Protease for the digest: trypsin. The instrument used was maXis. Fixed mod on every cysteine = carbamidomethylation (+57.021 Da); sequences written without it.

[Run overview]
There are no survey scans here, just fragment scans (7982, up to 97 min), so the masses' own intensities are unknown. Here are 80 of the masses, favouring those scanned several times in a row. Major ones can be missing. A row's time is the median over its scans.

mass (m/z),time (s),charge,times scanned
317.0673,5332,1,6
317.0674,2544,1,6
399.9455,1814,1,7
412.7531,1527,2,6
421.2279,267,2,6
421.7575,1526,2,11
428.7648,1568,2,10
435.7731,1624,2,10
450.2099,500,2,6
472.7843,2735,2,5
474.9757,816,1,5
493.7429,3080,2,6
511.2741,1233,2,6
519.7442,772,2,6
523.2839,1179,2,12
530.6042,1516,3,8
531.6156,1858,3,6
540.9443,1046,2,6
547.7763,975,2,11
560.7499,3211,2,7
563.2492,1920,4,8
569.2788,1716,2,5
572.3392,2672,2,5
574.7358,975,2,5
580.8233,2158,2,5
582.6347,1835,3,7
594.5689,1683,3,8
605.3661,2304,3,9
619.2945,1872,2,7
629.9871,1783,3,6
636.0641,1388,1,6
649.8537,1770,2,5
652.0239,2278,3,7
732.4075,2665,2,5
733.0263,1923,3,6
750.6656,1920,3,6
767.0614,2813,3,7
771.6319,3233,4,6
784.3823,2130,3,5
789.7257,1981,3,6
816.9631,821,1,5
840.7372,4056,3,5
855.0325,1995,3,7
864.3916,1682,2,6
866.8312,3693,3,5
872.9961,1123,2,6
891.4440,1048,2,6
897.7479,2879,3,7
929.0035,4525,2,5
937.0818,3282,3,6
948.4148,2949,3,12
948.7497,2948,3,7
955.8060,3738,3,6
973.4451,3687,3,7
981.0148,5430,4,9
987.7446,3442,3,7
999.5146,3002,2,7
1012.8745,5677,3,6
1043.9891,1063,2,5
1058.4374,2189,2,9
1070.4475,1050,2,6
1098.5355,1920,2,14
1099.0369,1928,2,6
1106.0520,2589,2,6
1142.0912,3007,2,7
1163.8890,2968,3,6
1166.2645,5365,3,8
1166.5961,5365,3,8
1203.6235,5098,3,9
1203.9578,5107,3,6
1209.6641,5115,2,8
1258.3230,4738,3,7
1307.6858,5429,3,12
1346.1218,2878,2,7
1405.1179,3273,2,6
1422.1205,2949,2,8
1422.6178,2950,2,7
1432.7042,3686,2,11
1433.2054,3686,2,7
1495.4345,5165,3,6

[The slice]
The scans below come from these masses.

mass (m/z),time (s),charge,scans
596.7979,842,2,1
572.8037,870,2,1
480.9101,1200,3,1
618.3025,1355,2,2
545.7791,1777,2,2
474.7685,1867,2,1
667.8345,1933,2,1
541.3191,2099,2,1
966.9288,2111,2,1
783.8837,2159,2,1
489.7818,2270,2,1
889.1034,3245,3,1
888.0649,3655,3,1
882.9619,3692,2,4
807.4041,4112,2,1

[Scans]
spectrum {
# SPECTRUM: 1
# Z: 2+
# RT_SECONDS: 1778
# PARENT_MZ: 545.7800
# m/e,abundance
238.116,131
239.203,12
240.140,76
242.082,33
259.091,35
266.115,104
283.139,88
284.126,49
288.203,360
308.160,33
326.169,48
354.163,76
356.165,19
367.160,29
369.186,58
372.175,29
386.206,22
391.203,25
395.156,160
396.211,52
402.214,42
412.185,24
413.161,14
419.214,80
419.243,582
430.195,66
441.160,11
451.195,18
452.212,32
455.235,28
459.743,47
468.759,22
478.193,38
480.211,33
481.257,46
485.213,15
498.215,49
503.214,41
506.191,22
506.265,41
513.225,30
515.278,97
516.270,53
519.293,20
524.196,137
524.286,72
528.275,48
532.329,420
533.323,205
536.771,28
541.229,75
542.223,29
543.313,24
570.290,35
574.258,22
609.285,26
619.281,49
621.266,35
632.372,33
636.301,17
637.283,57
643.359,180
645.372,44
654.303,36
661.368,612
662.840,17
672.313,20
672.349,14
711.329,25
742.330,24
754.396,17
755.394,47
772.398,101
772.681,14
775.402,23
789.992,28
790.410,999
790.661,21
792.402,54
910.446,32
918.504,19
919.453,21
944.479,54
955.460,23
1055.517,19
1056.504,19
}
Best candidate: EK[+43.0058]EELMLR (90%)
Matched peaks: [(790.41, "y6+"), (661.37, "y5+"), (419.24, "y3+"), (532.33, "y4+"), (288.20, "y2+"), (643.36, "y5-H2O+"), (772.40, "y6-H2O+"), (283.14, "b2-H2O+"), (354.16, "internal EEL-H2O"), (541.23, "b4-H2O+"), (430.20, "b3+"), (944.48, "y7-NH3+"), (284.13, "b2-NH3+"), (481.26, "y7++"), (402.21, "y3-NH3+"), (503.21, "internal EELM"), (654.30, "b5-H2O+"), (259.09, "internal EE"), (372.18, "internal EEL"), (536.77, "precursor-H2O++"), (412.19, "b3-H2O+"), (672.31, "b5+"), (413.16, "b3-NH3+")]

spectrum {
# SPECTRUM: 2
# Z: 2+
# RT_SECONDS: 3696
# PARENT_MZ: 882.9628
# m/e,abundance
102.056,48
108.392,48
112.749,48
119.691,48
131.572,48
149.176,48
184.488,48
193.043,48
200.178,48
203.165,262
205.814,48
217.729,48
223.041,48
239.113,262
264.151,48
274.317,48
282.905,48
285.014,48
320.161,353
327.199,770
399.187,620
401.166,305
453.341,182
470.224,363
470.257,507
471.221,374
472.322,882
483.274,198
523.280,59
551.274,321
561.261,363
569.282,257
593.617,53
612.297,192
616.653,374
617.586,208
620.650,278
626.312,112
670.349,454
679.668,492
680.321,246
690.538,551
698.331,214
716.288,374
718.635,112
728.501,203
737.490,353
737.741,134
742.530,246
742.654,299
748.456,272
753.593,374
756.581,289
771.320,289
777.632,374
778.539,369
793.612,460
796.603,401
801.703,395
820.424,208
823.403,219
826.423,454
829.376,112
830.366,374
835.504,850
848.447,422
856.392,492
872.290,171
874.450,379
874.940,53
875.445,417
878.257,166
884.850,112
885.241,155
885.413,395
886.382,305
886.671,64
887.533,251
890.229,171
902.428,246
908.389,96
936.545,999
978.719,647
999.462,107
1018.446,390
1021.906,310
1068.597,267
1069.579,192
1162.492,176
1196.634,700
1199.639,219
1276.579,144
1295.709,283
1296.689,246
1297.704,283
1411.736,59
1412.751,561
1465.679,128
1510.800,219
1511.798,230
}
Best candidate: APSVDVEMTSYLLLAR (90%)
Matched peaks: [(936.55, "y8+"), (472.32, "y4+"), (835.50, "y7+"), (1196.63, "y10+"), (399.19, "internal PSVD"), (874.45, "precursor-NH3++"), (470.22, "b5+"), (551.27, "b6-H2O+"), (1295.71, "y11+"), (569.28, "b6+"), (680.32, "b7-H2O+"), (698.33, "b7+"), (1162.49, "b11-H2O+"), (829.38, "b8+"), (999.46, "b10-H2O+"), (102.06, "immonium E")]

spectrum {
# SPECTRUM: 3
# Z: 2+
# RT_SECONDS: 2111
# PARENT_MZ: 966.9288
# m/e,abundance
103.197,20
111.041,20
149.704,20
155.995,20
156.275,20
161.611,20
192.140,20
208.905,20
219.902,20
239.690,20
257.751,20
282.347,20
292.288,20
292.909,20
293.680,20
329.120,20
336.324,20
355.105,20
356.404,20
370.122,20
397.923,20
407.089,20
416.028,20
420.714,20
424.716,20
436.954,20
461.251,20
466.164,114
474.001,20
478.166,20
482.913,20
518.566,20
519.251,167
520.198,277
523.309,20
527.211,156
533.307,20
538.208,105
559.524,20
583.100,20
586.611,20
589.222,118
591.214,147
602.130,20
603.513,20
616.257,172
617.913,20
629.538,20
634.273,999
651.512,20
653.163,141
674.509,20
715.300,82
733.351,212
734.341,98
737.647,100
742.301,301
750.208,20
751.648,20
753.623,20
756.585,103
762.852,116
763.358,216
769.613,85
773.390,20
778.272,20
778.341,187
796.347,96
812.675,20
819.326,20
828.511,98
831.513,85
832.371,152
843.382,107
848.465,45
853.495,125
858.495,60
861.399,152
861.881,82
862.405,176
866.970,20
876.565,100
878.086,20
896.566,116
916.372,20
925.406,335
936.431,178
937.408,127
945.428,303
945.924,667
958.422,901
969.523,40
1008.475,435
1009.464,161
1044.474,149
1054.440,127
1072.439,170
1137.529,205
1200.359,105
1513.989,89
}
Best candidate: SSESFSK[+43.0058]EFQVDETNR (40%)
Matched peaks: [(634.27, "y5+"), (958.42, "precursor-NH3++"), (1008.48, "y8+"), (925.41, "b8+"), (520.20, "b5-H2O+"), (763.36, "y12-NH3++"), (733.35, "y6+"), (1137.53, "y9+"), (778.34, "b7-H2O+"), (616.26, "y5-H2O+"), (1072.44, "b9+"), (519.25, "y4+"), (861.40, "y7+"), (1054.44, "b9-H2O+"), (762.85, "y12-H2O++"), (843.38, "y7-H2O+"), (538.21, "b5+"), (796.35, "b7+")]

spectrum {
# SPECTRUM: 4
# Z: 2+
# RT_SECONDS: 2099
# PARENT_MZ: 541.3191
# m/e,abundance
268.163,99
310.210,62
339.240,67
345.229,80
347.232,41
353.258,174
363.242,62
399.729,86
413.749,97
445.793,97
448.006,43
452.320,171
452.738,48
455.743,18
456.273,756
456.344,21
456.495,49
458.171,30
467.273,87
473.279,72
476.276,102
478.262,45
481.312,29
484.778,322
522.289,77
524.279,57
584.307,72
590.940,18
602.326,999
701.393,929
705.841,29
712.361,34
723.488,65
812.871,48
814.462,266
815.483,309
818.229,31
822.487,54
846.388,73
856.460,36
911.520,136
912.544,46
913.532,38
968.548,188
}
Best candidate: LGPLVEQGRL (99%)
Matched peaks: [(602.33, "y5+"), (701.39, "y6+"), (456.27, "y8++"), (484.78, "y9++"), (814.46, "y7+"), (968.55, "y9+"), (911.52, "y8+"), (476.28, "y9-NH3++"), (268.16, "b3+"), (345.23, "y3+"), (473.28, "y4+"), (584.31, "y5-H2O+"), (363.24, "b4-H2O+"), (310.21, "internal PLV")]

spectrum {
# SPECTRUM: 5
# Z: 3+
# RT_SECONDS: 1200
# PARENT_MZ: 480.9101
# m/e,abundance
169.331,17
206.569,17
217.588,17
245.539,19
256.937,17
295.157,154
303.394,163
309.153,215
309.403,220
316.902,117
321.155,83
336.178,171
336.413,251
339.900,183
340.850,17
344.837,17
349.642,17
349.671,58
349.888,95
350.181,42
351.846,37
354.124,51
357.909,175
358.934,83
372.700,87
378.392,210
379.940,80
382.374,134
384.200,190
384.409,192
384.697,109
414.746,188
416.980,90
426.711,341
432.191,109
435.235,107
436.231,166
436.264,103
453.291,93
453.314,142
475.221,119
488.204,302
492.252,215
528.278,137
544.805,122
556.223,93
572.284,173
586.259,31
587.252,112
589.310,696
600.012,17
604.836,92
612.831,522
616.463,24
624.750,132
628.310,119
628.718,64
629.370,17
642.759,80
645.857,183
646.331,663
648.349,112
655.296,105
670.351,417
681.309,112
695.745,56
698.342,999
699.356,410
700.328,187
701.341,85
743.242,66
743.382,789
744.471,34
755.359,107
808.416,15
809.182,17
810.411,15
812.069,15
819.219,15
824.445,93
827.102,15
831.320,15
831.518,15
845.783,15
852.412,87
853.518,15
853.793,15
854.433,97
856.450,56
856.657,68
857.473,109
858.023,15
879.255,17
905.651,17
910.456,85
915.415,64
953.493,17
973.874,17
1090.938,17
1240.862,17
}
Best candidate: GCNRPLPGPGPYR (99%)
Matched peaks: [(698.34, "b6+"), (743.38, "y7+"), (589.31, "y5+"), (646.33, "y6+"), (426.71, "b8++"), (488.20, "b4+"), (309.15, "internal PGPG"), (492.25, "y4+"), (572.28, "y5-NH3+"), (295.16, "y5++"), (681.31, "b6-NH3+"), (435.24, "y3+"), (852.41, "b8+"), (321.16, "y2-NH3+"), (349.67, "b6++")]

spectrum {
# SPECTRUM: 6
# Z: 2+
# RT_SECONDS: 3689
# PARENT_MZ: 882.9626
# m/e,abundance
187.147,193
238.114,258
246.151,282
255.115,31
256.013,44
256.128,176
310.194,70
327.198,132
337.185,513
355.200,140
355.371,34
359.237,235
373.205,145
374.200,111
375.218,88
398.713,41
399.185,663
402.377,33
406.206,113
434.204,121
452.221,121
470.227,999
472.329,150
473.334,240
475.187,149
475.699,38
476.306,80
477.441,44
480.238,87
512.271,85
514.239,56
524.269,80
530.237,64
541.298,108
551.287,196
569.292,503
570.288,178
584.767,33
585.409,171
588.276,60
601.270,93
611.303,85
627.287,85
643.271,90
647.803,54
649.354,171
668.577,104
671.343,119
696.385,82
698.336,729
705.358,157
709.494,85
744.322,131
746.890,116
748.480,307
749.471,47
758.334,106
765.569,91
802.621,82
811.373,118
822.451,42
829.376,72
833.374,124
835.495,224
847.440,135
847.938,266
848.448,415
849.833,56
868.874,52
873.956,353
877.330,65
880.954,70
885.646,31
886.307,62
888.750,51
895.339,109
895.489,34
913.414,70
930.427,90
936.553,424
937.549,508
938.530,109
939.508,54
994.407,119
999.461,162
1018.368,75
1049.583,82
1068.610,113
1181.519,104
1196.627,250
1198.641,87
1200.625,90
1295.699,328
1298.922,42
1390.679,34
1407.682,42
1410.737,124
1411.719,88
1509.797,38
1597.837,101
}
Same precursor as scan 2 and at about the same time. Shared peaks include scan 2's b6+, b7+, b8+, y4+, y7+, y8+, y10+ and y11+.
Best candidate: APSVDVEMTSYLLLAR (99%)
Matched peaks: [(470.23, "b5+"), (698.34, "b7+"), (399.19, "internal PSVD"), (337.19, "b4-H2O+"), (569.29, "b6+"), (936.55, "y8+"), (848.45, "y15++ iso2"), (873.96, "precursor-H2O++"), (1295.70, "y11+"), (748.48, "y6+"), (847.94, "y15++ iso1"), (238.11, "b3-H2O+"), (1196.63, "y10+"), (359.24, "y3+"), (835.50, "y7+"), (551.29, "b6-H2O+"), (256.13, "b3+"), (585.41, "y5+"), (999.46, "b10-H2O+"), (472.33, "y4+"), (475.19, "internal DVEM"), (355.20, "b4+"), (847.44, "y15++"), (1410.74, "y12+"), (452.22, "b5-H2O+"), (811.37, "b8-H2O+"), (746.89, "y13-NH3++"), (541.30, "a6+"), (930.43, "b9+"), (1049.58, "y9-H2O+"), (829.38, "b8+"), (1509.80, "y13+")]

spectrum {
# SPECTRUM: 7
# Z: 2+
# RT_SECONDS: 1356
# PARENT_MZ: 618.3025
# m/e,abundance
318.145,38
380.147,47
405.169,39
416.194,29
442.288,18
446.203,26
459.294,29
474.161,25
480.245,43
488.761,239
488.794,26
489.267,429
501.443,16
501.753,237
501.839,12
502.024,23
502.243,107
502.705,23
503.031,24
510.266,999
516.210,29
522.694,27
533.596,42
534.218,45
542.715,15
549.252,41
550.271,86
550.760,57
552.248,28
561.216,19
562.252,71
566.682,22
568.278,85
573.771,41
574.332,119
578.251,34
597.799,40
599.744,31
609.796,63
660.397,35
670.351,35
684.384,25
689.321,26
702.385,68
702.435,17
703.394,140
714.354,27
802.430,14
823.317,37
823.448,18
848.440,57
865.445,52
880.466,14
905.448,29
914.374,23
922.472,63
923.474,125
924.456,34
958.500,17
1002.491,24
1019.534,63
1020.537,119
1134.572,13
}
Best candidate: TDPGYQDK[+43.0058]IR (90%)
Matched peaks: [(510.27, "y8++"), (501.75, "y8-NH3++"), (574.33, "y4+"), (702.39, "y5+"), (609.80, "precursor-NH3++"), (922.47, "y7+"), (1019.53, "y8+"), (848.44, "y6-NH3+"), (865.45, "y6+"), (534.22, "b5+"), (318.15, "internal PGY"), (516.21, "b5-H2O+"), (905.45, "y7-NH3+"), (446.20, "internal PGYQ"), (684.38, "y5-H2O+"), (1002.49, "y8-NH3+"), (1134.57, "y9+")]

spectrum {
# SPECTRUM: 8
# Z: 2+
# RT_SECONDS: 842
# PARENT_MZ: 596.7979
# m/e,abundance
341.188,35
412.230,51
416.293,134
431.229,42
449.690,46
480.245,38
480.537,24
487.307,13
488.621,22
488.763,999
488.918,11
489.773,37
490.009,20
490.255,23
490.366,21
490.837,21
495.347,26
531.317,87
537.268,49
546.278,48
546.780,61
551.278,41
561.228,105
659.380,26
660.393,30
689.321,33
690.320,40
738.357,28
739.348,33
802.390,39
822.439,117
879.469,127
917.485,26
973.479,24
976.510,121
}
Against scan 7, this peptide measures about 43.01 Da lighter. Shifted by that mass: scan 7's y4+ to 531.32, y5+ to 659.38, y6+ to 822.44, y7+ to 879.47, y8+ to 976.51.
Best candidate: TDPGYQDKIR (99%)
Matched peaks: [(488.76, "y8++"), (416.29, "y3+"), (879.47, "y7+"), (976.51, "y8+"), (822.44, "y6+"), (561.23, "internal PGYQD"), (531.32, "y4+"), (546.78, "y9++ iso1"), (537.27, "y9-H2O++"), (546.28, "y9++"), (431.23, "y7-H2O++"), (480.25, "y8-NH3++"), (689.32, "internal PGYQDK"), (659.38, "y5+")]

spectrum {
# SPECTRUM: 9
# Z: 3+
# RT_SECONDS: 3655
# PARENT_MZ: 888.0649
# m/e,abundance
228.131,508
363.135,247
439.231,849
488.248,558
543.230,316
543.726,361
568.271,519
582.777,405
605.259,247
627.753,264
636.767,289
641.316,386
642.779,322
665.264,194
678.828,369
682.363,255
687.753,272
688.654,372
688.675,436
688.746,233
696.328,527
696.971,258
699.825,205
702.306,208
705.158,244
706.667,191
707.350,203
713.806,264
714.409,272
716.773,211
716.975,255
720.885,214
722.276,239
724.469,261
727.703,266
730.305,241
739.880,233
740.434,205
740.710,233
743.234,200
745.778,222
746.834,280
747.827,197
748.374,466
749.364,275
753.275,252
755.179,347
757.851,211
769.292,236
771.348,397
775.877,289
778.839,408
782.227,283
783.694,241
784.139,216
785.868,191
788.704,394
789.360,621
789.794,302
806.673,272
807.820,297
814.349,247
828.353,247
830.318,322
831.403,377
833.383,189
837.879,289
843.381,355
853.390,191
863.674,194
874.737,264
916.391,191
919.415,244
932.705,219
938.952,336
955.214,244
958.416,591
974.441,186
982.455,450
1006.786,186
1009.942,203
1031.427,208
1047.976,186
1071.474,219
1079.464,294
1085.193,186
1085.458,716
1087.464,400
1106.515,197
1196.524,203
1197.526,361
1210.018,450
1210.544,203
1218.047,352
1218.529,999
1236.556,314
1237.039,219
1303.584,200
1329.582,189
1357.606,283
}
Best candidate: VQPYLDDFQNK[+43.0058]WQEEMETYR (60%)
Matched peaks: [(439.23, "y3+"), (1085.46, "y8+"), (789.36, "b12++"), (488.25, "b4+"), (696.33, "b11++"), (568.27, "y4+"), (228.13, "b2+"), (982.46, "b15++"), (778.84, "y11++"), (831.40, "b7+"), (1218.05, "y18++"), (543.23, "y8++"), (1079.46, "y16-NH3++"), (627.75, "y9-NH3++"), (814.35, "b7-NH3+"), (828.35, "y6+"), (1031.43, "y15++"), (1106.52, "b9+"), (853.39, "b13++"), (916.39, "y13++"), (1047.98, "b16++")]

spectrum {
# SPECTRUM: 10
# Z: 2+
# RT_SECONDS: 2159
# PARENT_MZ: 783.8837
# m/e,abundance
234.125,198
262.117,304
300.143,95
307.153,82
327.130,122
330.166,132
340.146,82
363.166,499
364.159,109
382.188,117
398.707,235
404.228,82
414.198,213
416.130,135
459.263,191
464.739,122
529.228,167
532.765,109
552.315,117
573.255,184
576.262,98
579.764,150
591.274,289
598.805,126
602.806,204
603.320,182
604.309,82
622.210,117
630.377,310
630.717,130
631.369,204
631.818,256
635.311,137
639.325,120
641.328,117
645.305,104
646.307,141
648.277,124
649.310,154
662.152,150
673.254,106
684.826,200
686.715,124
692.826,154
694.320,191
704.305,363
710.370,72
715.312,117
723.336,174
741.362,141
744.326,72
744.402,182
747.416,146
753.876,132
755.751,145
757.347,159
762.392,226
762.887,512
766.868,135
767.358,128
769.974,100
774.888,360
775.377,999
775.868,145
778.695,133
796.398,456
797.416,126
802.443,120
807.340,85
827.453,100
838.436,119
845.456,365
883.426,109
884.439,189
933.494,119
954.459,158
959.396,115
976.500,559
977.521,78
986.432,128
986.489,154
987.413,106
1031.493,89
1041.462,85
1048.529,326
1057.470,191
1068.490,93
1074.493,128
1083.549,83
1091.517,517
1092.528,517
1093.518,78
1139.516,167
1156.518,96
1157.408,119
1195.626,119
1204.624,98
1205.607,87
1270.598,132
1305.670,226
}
Best candidate: FNTLDMTNK[+43.0058]GNLR (90%)
Matched peaks: [(775.38, "precursor-NH3++"), (976.50, "y8+"), (1091.52, "y9+"), (1092.53, "y9+ iso1"), (363.17, "b3+"), (845.46, "y7+"), (704.31, "b6-H2O+"), (774.89, "precursor-H2O++"), (630.38, "y5+"), (262.12, "b2+"), (591.27, "b5+"), (1305.67, "y11+"), (602.81, "y10++"), (234.13, "a2+"), (459.26, "y4+"), (744.40, "y6+"), (330.17, "internal TLD"), (1074.49, "y9-NH3+"), (827.45, "y7-H2O+"), (1204.62, "y10+")]

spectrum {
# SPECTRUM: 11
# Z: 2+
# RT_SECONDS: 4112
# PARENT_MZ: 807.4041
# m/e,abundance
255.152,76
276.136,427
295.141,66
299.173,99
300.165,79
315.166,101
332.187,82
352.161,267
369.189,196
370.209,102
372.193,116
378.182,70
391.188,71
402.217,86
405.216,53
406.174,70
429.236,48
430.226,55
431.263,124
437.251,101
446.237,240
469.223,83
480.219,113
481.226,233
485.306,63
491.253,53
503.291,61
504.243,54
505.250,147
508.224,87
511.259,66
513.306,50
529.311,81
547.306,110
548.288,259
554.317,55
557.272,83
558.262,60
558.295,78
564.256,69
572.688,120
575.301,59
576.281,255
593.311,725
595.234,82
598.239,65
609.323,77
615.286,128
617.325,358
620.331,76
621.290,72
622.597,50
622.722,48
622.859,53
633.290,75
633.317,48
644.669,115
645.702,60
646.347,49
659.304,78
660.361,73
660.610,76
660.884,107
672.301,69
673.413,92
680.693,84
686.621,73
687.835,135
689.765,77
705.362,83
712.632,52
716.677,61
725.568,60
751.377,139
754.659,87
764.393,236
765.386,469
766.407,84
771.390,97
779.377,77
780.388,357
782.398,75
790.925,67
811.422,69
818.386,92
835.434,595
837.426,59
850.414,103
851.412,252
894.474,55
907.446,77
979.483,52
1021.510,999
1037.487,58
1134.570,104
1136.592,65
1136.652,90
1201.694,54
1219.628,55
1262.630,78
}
Best candidate: GFFQLWAFDAVQGK (99%)
Matched peaks: [(1021.51, "y9+"), (593.31, "b5+"), (835.43, "y8+"), (617.33, "y6+"), (352.16, "b3+"), (576.28, "b5-NH3+"), (764.39, "y7+"), (431.26, "y4+"), (480.22, "b4+"), (850.41, "b7+"), (315.17, "y3-NH3+"), (299.17, "internal AVQ"), (705.36, "y12++"), (332.19, "y3+"), (1262.63, "y11+"), (779.38, "b6+"), (511.26, "y9++"), (575.30, "b5-H2O+"), (979.48, "b8-H2O+")]

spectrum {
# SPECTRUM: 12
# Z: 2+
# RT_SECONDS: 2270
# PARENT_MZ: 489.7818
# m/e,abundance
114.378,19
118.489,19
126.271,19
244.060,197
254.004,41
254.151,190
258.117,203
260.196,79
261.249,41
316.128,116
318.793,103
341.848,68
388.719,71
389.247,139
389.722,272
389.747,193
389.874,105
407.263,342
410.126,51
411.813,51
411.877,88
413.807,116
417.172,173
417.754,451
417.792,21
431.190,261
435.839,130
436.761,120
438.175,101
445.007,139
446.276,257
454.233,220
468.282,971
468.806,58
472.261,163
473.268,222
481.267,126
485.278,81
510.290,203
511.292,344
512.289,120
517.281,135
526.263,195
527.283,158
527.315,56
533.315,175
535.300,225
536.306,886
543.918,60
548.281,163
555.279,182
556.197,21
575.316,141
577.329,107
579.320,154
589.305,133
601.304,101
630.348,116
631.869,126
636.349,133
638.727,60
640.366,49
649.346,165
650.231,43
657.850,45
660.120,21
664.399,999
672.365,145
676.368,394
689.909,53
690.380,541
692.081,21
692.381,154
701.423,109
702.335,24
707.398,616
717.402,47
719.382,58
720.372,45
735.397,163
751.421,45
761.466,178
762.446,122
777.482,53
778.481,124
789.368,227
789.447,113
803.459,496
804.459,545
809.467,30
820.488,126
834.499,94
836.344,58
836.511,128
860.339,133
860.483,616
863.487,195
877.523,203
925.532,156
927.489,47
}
Best candidate: no peptide assigned

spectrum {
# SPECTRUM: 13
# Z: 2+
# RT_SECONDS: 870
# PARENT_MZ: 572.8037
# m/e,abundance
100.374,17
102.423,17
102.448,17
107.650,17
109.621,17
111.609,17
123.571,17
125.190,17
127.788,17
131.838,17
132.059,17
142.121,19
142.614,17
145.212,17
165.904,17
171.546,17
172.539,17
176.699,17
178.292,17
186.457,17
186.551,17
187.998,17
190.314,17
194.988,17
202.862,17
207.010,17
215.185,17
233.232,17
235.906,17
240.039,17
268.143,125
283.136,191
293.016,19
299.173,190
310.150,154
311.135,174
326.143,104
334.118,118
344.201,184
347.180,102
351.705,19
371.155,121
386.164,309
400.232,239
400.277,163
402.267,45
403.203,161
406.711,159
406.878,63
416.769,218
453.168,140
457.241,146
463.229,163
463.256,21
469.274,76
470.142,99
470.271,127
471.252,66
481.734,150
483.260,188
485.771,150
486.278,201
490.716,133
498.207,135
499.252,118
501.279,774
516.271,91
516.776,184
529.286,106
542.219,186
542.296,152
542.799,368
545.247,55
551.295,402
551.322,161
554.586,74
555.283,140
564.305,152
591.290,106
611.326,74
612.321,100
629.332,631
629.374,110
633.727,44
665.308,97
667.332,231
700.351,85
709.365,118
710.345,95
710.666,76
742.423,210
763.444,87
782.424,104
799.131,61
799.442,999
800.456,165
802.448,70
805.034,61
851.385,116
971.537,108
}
Best candidate: SSK[+43.0058]GLQTPQR (90%)
Matched peaks: [(799.44, "y7+"), (501.28, "y4+"), (629.33, "y5+"), (386.16, "b4-NH3+"), (400.23, "y3+"), (742.42, "y6+"), (483.26, "y4-H2O+"), (564.31, "precursor-NH3++"), (485.77, "y8++"), (470.27, "internal K[+43.0058]GLQ"), (499.25, "b5-NH3+"), (529.29, "y9++"), (782.42, "y7-NH3+"), (612.32, "y5-NH3+"), (516.27, "b5+"), (611.33, "y5-H2O+")]

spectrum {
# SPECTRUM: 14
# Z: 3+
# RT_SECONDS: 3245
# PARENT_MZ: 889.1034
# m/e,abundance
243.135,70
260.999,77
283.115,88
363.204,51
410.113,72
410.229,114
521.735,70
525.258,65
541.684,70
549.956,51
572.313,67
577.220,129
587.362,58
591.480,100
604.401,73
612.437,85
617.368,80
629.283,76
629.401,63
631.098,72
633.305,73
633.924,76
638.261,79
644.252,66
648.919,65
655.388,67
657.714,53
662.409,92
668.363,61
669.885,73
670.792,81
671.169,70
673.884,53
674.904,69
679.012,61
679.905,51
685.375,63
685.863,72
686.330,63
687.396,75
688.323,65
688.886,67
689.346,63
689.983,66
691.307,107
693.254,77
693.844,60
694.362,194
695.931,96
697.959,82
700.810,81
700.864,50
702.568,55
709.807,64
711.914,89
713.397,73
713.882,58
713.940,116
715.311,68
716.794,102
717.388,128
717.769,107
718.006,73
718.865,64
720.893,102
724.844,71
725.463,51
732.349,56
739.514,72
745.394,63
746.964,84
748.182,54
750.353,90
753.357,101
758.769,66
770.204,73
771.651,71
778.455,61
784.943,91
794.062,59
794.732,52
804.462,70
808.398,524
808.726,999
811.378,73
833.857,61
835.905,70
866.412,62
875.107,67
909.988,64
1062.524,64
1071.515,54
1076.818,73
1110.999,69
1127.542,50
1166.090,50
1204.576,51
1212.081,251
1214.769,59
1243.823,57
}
Best candidate: none found

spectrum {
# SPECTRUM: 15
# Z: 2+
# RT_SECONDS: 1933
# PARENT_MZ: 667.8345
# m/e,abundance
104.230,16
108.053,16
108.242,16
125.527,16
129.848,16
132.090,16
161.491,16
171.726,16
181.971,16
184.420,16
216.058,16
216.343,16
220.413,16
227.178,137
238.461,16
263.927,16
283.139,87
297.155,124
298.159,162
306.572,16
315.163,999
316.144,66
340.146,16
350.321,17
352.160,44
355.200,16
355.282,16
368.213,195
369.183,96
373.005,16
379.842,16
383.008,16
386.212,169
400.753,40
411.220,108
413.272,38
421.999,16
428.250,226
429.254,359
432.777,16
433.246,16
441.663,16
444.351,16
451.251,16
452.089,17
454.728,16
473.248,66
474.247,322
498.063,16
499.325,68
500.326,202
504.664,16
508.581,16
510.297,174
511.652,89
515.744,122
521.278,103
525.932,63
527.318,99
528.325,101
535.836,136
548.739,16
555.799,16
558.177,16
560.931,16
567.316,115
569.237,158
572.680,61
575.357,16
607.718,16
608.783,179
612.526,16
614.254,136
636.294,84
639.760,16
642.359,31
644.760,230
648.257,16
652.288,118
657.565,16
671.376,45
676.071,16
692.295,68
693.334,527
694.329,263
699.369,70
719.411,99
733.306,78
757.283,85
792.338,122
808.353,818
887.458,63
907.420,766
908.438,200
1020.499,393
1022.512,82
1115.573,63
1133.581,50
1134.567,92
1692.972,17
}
Best candidate: NSLLVDGYSPNR (99%)
Matched peaks: [(315.16, "b3+"), (808.35, "y7+"), (907.42, "y8+"), (693.33, "y6+"), (1020.50, "y9+"), (428.25, "b4+"), (510.30, "b5-NH3+"), (386.21, "y3+"), (297.16, "b3-H2O+"), (411.22, "b4-NH3+"), (527.32, "b5+"), (369.18, "y3-NH3+"), (636.29, "y5+"), (699.37, "b7+"), (473.25, "y4+"), (1115.57, "y10-H2O+"), (1133.58, "y10+"), (413.27, "internal SLLV")]

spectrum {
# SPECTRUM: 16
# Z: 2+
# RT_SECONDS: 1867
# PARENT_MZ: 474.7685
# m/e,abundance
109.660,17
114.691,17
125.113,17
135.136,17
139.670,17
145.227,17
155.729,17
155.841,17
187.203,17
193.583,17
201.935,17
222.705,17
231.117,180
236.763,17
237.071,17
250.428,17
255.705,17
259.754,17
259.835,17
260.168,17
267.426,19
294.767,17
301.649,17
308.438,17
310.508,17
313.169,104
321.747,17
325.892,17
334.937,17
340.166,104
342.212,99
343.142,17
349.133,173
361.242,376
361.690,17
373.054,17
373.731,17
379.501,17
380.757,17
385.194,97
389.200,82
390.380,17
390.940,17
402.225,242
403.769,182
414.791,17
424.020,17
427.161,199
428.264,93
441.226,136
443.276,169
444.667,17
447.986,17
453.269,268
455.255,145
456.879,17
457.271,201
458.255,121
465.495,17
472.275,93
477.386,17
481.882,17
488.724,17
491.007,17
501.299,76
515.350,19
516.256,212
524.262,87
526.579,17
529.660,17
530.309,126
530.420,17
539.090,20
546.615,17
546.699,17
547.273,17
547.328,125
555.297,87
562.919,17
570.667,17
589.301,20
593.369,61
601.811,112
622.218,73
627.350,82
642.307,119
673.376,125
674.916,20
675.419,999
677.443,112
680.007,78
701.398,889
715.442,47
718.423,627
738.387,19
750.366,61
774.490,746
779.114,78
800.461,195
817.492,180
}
Best candidate: MVK[+43.0058]WITK (85%)
Matched peaks: [(701.40, "y5-NH3+"), (718.42, "y5+"), (361.24, "y3+"), (402.23, "b3+"), (800.46, "y6-NH3+"), (231.12, "b2+"), (817.49, "y6+"), (547.33, "y4+"), (385.19, "b3-NH3+")]

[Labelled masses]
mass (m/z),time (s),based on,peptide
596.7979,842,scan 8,TDPGYQDKIR
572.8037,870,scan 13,SSK[+43.0058]GLQTPQR
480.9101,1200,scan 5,GCNRPLPGPGPYR
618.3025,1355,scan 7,TDPGYQDK[+43.0058]IR
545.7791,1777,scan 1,EK[+43.0058]EELMLR
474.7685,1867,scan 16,MVK[+43.0058]WITK
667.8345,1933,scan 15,NSLLVDGYSPNR
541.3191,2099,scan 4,LGPLVEQGRL
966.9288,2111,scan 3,SSESFSK[+43.0058]EFQVDETNR (only a guess)
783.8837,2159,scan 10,FNTLDMTNK[+43.0058]GNLR
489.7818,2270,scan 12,unlabelled
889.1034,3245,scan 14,unlabelled
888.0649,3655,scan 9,VQPYLDDFQNK[+43.0058]WQEEMETYR (uncertain)
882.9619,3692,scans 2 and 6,APSVDVEMTSYLLLAR
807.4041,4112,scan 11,GFFQLWAFDAVQGK